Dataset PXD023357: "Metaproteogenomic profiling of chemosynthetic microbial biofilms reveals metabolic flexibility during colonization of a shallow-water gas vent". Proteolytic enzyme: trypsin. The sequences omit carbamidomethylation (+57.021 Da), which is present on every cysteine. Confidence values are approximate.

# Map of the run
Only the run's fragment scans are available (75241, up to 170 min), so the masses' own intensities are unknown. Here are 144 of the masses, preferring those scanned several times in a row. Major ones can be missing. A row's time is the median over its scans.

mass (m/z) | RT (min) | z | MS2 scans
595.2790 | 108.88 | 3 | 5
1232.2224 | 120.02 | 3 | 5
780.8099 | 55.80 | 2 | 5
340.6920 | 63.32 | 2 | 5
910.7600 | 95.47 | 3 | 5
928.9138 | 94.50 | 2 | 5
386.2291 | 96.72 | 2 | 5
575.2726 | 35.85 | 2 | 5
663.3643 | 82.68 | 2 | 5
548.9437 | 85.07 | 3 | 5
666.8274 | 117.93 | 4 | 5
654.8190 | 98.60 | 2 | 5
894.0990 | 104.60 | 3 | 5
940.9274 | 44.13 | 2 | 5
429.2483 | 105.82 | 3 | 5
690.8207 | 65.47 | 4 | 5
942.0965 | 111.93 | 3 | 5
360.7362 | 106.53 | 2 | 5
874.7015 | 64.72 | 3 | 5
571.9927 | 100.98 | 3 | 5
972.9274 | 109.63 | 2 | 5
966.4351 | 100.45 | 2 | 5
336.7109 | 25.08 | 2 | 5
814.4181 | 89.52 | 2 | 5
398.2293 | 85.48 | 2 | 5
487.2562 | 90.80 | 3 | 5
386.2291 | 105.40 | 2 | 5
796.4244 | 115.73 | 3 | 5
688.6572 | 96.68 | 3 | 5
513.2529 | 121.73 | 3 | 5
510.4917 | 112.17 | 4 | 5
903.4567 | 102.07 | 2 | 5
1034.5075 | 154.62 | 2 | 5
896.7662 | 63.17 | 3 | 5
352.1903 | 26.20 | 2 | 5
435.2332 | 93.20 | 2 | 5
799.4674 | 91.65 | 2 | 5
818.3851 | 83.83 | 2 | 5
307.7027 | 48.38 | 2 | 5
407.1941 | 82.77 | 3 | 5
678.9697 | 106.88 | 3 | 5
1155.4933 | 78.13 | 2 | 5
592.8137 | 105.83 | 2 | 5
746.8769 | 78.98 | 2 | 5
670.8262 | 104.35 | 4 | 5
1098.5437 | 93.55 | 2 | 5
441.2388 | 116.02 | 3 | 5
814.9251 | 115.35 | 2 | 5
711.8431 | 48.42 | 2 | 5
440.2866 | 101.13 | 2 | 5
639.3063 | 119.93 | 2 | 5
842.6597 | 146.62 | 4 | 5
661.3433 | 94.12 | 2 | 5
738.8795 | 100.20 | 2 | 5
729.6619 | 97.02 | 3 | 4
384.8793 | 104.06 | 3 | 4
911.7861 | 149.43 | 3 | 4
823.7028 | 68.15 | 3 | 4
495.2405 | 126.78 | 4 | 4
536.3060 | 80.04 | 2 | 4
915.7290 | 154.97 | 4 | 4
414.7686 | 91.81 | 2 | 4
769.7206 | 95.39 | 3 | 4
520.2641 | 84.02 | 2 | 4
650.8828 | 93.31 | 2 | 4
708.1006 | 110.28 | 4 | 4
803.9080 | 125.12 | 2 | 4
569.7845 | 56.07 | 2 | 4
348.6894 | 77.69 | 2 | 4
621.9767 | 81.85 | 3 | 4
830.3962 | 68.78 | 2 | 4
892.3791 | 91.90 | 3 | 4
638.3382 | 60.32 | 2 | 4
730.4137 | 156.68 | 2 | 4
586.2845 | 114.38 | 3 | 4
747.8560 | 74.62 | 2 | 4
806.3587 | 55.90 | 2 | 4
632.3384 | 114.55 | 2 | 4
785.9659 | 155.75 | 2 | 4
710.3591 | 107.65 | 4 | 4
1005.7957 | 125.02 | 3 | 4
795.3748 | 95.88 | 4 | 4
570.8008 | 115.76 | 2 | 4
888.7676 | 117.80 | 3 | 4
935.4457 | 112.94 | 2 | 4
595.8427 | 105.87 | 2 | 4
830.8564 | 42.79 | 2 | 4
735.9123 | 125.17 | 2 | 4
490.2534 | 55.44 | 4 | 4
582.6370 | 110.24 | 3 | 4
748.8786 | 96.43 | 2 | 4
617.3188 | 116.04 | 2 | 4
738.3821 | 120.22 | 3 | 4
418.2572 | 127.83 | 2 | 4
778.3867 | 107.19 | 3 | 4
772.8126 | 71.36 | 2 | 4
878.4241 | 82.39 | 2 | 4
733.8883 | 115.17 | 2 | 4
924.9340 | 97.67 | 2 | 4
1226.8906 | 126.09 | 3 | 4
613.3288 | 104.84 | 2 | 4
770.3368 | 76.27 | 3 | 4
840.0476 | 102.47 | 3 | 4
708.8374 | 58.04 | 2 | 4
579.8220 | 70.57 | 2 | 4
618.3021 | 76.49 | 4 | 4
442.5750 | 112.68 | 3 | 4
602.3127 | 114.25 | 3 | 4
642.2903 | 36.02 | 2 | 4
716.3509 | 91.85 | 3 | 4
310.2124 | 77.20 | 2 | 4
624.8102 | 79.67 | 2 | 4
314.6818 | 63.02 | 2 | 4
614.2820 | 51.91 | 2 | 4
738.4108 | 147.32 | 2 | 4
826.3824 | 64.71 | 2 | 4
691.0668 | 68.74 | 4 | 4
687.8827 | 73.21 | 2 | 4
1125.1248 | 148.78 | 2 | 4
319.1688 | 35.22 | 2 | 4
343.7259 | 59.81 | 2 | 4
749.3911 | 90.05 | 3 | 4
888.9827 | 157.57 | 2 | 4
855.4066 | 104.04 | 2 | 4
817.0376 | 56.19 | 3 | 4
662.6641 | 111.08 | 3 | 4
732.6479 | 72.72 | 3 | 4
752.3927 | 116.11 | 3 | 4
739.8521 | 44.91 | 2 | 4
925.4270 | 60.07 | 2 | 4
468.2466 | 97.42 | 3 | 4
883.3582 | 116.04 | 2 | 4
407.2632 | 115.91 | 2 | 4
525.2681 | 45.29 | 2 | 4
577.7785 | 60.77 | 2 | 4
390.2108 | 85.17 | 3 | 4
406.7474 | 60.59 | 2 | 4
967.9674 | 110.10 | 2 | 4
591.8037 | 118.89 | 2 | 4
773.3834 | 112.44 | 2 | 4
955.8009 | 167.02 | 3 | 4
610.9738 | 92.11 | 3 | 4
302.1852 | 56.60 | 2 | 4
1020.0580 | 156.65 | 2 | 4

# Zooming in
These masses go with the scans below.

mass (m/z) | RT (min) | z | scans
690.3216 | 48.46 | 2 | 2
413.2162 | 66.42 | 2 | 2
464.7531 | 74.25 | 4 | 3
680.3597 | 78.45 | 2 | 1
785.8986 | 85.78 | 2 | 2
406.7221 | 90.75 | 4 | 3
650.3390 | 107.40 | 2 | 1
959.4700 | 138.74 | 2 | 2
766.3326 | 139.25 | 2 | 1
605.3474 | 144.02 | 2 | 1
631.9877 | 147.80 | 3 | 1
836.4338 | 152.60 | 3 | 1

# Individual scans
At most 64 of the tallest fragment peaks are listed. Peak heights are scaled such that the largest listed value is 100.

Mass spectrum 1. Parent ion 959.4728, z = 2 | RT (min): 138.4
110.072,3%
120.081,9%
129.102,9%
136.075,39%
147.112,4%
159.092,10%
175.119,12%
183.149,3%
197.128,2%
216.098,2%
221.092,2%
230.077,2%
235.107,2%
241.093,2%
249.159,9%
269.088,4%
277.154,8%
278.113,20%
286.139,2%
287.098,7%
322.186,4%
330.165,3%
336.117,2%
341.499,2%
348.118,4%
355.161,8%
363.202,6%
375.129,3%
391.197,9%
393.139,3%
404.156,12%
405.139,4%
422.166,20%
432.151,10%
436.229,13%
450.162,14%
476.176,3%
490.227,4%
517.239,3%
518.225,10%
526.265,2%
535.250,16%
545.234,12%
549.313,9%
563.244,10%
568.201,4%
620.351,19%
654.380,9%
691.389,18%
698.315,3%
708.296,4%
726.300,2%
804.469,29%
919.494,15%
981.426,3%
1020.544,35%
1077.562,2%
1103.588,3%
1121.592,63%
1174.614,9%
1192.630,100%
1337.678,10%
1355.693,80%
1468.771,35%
ID: GDGGYLYATTDLAALNFR (almost certain)
Assignments: 1192.630: y11; 1355.693: y12; 1121.592: y10; 136.075: immonium Y; 1468.771: y13; 1020.544: y9; 804.469: y7; 278.113: int. GGY; 422.166: a5; 620.351: y5; 691.389: y6; 535.250: a6; 919.494: y8; 450.162: b5; 436.229: y3; 175.119: y1; 545.234: b6-H2O; 1337.678: y12-H2O; 563.244: b6; 432.151: b5-H2O; 549.313: y4; 1174.614: y11-H2O; 391.197: int. GGYL; 120.081: immonium F; 249.159: int. YL-CO; 277.154: int. YL; 287.098: b4; 322.186: y2; 708.296: b7-H2O; 269.088: b4-H2O; 981.426: b10-H2O; 1103.588: y10-H2O; 393.139: int. DGGY; 330.165: int. TDL; 235.107: int. YA; 230.077: b3; 221.092: int. GY

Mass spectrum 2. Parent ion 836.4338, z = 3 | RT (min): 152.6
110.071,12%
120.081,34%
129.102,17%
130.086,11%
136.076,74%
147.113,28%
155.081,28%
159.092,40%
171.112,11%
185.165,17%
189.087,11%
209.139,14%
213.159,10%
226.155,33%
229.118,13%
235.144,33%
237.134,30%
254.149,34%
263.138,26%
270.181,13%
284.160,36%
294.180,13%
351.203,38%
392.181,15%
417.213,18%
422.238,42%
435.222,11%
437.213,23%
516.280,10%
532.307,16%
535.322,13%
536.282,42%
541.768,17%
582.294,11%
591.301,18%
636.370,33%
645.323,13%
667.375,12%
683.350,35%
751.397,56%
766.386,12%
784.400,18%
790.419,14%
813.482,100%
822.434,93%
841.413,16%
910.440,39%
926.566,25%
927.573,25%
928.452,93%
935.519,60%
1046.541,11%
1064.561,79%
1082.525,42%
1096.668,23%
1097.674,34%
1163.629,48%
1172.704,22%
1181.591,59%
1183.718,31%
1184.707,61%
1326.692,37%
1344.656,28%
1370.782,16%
ID: HVAEVFTGSPGVYVELADTLAGFK (almost certain)
Assignments: 822.434: y8; 928.452: b9; 1064.561: y10; 136.076: immonium Y; 935.519: y9; 1181.591: b12; 751.397: y7; 1163.629: y11; 422.238: y4; 1082.525: b11; 536.282: b5; 910.440: b9-H2O; 351.203: y3; 1326.692: y12; 683.350: b6; 254.149: int. PGV; 120.081: immonium F; 636.370: y6; 235.144: int. VY-CO; 237.134: b2; 155.081: int. PG; 147.113: y1; 1344.656: b13; 263.138: int. VY; 437.213: b4; 417.213: int. PGVY; 591.301: b12 2+; 784.400: b7; 541.768: b11 2+; 129.102: y1-H2O; 841.413: b8; 392.181: int. YVE; 790.419: y15 2+; 209.139: a2; 294.180: y2; 229.118: int. EV; 535.322: y5; 645.323: int. PGVYVE; 110.071: immonium H; 766.386: b7-H2O; 130.086: y1-NH3; 171.112: int. VA; 582.294: b12-H2O 2+; 1046.541: y10-H2O; 516.280: int. PGVYV

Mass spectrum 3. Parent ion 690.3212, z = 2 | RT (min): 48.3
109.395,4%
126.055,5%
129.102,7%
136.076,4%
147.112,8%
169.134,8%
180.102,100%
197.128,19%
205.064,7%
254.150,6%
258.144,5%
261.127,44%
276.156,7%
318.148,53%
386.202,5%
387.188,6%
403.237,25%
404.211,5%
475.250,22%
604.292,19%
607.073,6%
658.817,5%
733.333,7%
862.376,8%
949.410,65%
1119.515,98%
ID: LM[Oxidation]GISEEEAQEK (almost certain)
Assignments: 1119.515: y10; 949.410: y8; 318.148: b3; 261.127: b2; 475.250: y4; 197.128: b2-CH4SO; 604.292: y5; 147.112: y1; 862.376: y7; 276.156: y2; 129.102: y1-H2O; 205.064: int. M[Oxidation]G; 733.333: y6; 254.150: b3-CH4SO; 387.188: y3-NH3; 258.144: y2-H2O; 386.202: y3-H2O; 404.211: y3

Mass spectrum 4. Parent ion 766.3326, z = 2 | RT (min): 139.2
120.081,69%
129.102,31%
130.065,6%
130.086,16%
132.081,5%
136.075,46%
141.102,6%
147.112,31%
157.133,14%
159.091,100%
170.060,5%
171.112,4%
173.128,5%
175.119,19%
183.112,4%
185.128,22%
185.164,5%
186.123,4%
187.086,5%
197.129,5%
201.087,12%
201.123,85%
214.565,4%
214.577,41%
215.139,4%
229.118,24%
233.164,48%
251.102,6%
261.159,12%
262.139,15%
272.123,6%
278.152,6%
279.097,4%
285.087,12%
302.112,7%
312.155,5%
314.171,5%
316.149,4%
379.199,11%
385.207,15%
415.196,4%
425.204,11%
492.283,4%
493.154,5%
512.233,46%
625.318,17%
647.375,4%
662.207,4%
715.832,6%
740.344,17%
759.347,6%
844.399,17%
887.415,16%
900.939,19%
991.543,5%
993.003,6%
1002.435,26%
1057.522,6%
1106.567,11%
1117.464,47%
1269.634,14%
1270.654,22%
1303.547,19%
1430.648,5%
ID: DLWDDFDISYDK (almost certain)
Assignments: 159.091: immonium W; 201.123: a2; 120.081: immonium F; 1117.464: y9; 136.075: immonium Y; 512.233: y4; 129.102: y1-H2O; 147.112: y1; 1002.435: y8; 229.118: b2; 1303.547: y10; 625.318: y5; 740.344: y6; 130.086: y1-NH3; 887.415: y7; 262.139: y2; 425.204: y3; 302.112: int. WD; 251.102: int. SY; 493.154: int. DDFD; 279.097: int. YD; 316.149: int. DIS; 415.196: b3

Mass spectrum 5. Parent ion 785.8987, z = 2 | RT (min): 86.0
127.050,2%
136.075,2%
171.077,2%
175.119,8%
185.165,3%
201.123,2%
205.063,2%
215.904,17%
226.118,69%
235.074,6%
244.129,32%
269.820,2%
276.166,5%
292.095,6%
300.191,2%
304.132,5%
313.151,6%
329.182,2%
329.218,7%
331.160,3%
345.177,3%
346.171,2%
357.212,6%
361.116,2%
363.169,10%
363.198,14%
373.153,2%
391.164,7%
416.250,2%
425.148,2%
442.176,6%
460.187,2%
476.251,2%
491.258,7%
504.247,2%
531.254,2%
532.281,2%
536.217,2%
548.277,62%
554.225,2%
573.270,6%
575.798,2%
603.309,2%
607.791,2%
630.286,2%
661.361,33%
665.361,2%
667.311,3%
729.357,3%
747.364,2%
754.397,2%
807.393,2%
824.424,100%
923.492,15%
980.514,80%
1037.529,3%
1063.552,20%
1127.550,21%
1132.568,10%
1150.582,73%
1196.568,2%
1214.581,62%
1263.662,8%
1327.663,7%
ID: GSVISM[Oxidation]GVYIGQSTR (almost certain)
Assignments: 824.424: y7; 980.514: y9; 1150.582: y11-CH4SO; 226.118: b3-H2O; 1214.581: y11; 548.277: y5; 661.361: y6; 244.129: b3; 1127.550: y10; 1063.552: y10-CH4SO; 923.492: y8; 363.198: y3; 1263.662: y12-CH4SO; 175.119: y1; 491.258: y4; 391.164: int. SM[Oxidation]GV; 1327.663: y12; 329.218: a4; 235.074: int. SM[Oxidation]; 357.212: b4; 292.095: int. SM[Oxidation]G; 573.270: b6-H2O; 304.132: int. M[Oxidation]GV; 276.166: y2; 729.357: b8-H2O; 205.063: int. M[Oxidation]G; 300.191: int. SVI; 201.123: int. IS; 136.075: immonium Y; 1196.568: y11-H2O; 346.171: y3-NH3; 747.364: b8; 127.050: b2-H2O; 575.798: y11-CH4SO 2+; 630.286: b7-H2O; 531.254: y5-NH3; 807.393: y7-NH3; 607.791: y11 2+

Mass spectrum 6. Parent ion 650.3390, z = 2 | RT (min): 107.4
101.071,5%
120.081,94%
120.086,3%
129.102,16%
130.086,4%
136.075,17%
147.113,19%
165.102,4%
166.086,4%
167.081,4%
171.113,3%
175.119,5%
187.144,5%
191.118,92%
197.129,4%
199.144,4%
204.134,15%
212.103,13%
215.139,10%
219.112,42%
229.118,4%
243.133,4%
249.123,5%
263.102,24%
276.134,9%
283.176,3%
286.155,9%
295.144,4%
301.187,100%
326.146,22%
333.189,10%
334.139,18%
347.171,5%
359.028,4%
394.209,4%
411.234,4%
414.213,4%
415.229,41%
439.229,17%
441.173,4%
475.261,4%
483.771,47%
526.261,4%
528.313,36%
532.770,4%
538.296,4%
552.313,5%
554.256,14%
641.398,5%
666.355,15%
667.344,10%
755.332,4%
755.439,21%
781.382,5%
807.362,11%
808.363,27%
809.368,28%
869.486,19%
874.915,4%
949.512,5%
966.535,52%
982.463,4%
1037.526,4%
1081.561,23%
ID: AFDPNNILNPGK (almost certain)
Assignments: 301.187: y3; 120.081: immonium F; 191.118: a2; 966.535: y9; 483.771: y9 2+; 219.112: b2; 415.229: y4; 528.313: y5; 263.102: int. FD; 1081.561: y10; 326.146: int. PNN; 755.439: y7; 869.486: y8; 147.113: y1; 334.139: b3; 439.229: int. PNNI; 129.102: y1-H2O; 204.134: y2; 666.355: int. PNNILN; 212.103: int. PN; 949.512: y9-NH3; 552.313: int. PNNIL; 641.398: y6; 532.770: y10-NH3 2+; 441.173: int. DPNN; 475.261: y9-NH3 2+; 130.086: y1-NH3; 982.463: b9-NH3; 755.332: b7-NH3; 283.176: y3-H2O

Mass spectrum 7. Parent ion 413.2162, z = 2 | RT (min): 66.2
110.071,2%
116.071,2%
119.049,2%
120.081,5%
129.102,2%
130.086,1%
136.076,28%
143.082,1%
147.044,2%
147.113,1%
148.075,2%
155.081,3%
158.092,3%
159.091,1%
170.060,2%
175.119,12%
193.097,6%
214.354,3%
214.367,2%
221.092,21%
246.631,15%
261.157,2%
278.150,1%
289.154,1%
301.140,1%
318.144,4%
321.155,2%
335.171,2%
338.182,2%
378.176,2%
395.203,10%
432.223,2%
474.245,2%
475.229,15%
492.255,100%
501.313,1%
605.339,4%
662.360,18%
ID: YGIPGYR (highly likely)
Assignments: 492.255: y4; 136.076: immonium Y; 221.092: b2; 662.360: y6; 246.631: y4 2+; 475.229: y4-NH3; 175.119: y1; 395.203: y3; 193.097: a2; 605.339: y5; 318.144: int. PGY; 155.081: int. PG; 158.092: y1-NH3; 321.155: y2-NH3; 378.176: y3-NH3; 474.245: y4-H2O; 338.182: y2

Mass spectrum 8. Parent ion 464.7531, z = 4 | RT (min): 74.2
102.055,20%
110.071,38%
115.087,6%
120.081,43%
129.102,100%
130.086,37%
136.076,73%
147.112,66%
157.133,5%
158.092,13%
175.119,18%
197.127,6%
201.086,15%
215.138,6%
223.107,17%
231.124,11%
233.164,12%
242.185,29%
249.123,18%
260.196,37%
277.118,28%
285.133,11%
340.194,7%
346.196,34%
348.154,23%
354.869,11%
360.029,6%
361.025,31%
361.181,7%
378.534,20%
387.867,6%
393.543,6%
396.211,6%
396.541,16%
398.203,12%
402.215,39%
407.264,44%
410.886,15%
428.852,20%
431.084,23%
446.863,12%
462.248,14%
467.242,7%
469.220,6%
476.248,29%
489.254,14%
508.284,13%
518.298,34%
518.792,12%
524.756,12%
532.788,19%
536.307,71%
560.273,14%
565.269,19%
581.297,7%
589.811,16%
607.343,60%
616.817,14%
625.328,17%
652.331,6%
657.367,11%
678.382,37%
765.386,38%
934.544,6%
ID: LKHEGKEELNAAQ[Deamidated]FLK (almost certain)
Assignments: 129.102: y1-H2O; 536.307: y4; 147.112: y1; 607.343: y5; 407.264: y3; 120.081: immonium F; 110.071: immonium H; 678.382: y6; 130.086: y1-NH3; 260.196: y2; 518.298: y4-H2O; 476.248: b8 2+; 242.185: b2; 277.118: int. Q[Deamidated]F; 348.154: int. AQ[Deamidated]F; 102.055: immonium E; 532.788: b9 2+; 249.123: int. Q[Deamidated]F-CO; 625.328: b11 2+; 589.811: b10 2+; 201.086: int. AQ[Deamidated]; 616.817: b11-NH3 2+; 508.284: b4; 581.297: b10-NH3 2+; 467.242: b8-H2O 2+; 652.331: b12-NH3 2+; 393.543: b10 3+

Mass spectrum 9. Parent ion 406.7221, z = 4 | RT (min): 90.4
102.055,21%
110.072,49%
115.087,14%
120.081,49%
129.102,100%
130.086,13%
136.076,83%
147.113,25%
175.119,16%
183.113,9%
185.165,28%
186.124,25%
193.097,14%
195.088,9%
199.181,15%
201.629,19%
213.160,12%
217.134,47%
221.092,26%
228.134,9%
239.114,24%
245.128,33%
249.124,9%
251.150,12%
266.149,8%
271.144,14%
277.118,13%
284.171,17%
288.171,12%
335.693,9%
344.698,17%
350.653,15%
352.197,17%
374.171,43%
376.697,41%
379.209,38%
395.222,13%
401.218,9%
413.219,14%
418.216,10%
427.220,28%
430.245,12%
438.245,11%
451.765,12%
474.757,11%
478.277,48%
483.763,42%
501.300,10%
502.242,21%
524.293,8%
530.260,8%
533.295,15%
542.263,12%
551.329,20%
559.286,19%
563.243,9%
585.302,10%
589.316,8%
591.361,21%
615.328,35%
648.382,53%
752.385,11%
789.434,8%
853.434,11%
ID: GKPFEVLTHLAM[Oxidation]HK (almost certain)
Assignments: 129.102: y1-H2O; 110.072: immonium H; 120.081: immonium F; 374.171: int. PFE; 483.763: y8 2+; 376.697: y6 2+; 615.328: y5; 427.220: y7 2+; 186.124: b2; 147.113: y1; 502.242: y4; 102.055: immonium E; 551.329: y5-CH4SO; 559.286: b5; 344.698: y6-CH4SO 2+; 352.197: int. LTH; 284.171: y2; 533.295: y9 2+; 413.219: b4-NH3; 271.144: b5-H2O 2+; 130.086: y1-NH3; 395.222: y7-CH4SO 2+; 430.245: b4; 451.765: y8-CH4SO 2+; 542.263: b5-NH3; 438.245: y4-CH4SO; 752.385: y6; 474.757: y8-H2O 2+; 853.434: y7; 501.300: y9-CH4SO 2+; 418.216: y7-H2O 2+; 789.434: y7-CH4SO; 266.149: b3-NH3; 524.293: y9-H2O 2+

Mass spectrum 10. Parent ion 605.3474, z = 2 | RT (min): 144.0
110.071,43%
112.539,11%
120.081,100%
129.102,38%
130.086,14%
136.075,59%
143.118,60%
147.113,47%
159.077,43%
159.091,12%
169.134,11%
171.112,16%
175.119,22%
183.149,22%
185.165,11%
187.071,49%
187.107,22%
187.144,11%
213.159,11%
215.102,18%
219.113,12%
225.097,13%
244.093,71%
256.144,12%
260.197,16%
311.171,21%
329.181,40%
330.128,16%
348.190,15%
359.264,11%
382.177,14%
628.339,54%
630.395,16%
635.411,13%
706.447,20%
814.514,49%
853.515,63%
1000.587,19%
ID: GEGIFAYIVLK (almost certain)
Assignments: 120.081: immonium F; 244.093: b3; 853.515: y7; 143.118: int. GI-CO; 136.075: immonium Y; 187.071: b2; 147.113: y1; 159.077: a2; 129.102: y1-H2O; 706.447: y6; 171.112: int. GI; 260.197: y2; 348.190: int. AYI; 382.177: int. FAY; 130.086: y1-NH3; 635.411: y5; 219.113: int. FA; 359.264: y3; 213.159: int. IV; 185.165: int. IV-CO

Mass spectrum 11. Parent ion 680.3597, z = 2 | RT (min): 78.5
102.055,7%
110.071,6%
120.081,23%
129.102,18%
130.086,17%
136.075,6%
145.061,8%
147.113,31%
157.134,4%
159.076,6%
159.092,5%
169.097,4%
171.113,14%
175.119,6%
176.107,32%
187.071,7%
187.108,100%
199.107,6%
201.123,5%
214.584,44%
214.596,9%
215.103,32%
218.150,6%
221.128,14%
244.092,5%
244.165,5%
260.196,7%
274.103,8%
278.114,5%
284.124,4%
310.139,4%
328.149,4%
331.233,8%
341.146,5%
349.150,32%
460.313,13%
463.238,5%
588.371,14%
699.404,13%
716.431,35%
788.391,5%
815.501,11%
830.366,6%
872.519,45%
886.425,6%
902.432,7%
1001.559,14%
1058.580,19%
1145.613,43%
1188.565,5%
ID: DVSGEGVQQSLLK (almost certain)
Assignments: 187.108: a2; 872.519: y8; 1145.613: y11; 716.431: y6; 215.103: b2; 147.113: y1; 1058.580: y10; 129.102: y1-H2O; 130.086: y1-NH3; 1001.559: y9; 588.371: y5; 699.404: y6-NH3; 460.313: y4; 815.501: y7; 274.103: int. SGE; 145.061: int. SG; 187.071: int. GE; 102.055: immonium E; 260.196: y2; 159.076: int. GE-CO; 201.123: int. SL; 341.146: b4-H2O; 244.092: int. GEG; 284.124: b3-H2O

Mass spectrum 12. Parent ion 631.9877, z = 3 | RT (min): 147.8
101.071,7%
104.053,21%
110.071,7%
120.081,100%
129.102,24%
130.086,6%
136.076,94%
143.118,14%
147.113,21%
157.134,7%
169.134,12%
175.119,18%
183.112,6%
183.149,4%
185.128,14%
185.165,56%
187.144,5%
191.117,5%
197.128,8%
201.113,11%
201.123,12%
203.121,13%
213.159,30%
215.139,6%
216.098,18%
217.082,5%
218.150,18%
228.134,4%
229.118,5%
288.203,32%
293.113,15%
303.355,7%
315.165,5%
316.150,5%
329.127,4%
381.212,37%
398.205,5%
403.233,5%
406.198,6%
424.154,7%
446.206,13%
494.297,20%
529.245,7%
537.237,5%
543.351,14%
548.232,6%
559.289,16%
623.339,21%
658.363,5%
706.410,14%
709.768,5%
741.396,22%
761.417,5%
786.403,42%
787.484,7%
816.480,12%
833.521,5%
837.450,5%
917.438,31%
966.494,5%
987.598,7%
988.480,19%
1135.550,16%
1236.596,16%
ID: VLMSQVTFAMYEIYAK (almost certain)
Assignments: 120.081: immonium F; 136.076: immonium Y; 185.165: a2; 786.403: y6; 381.212: y3; 917.438: y7; 213.159: b2; 129.102: y1-H2O; 741.396: b7-H2O; 104.053: immonium M; 623.339: y5; 147.113: y1; 494.297: y4; 988.480: y8; 216.098: int. SQ; 218.150: y2; 1236.596: y10; 559.289: b5; 1135.550: y9; 293.113: int. YE; 446.206: int. MSQV; 201.123: y2-NH3; 101.071: immonium Q; 424.154: int. MYE; 406.198: int. YEI; 130.086: y1-NH3; 315.165: int. SQV; 658.363: b6; 537.237: int. MYEI; 228.134: int. QV

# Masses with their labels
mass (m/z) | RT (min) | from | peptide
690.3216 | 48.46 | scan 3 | LM[Oxidation]GISEEEAQEK
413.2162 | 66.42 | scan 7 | YGIPGYR
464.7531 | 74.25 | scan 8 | LKHEGKEELNAAQ[Deamidated]FLK
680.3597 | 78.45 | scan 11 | DVSGEGVQQSLLK
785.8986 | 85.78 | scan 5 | GSVISM[Oxidation]GVYIGQSTR
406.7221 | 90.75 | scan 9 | GKPFEVLTHLAM[Oxidation]HK
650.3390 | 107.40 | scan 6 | AFDPNNILNPGK
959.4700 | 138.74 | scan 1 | GDGGYLYATTDLAALNFR
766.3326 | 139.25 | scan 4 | DLWDDFDISYDK
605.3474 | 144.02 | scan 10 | GEGIFAYIVLK
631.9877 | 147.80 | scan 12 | VLMSQVTFAMYEIYAK
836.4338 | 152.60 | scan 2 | HVAEVFTGSPGVYVELADTLAGFK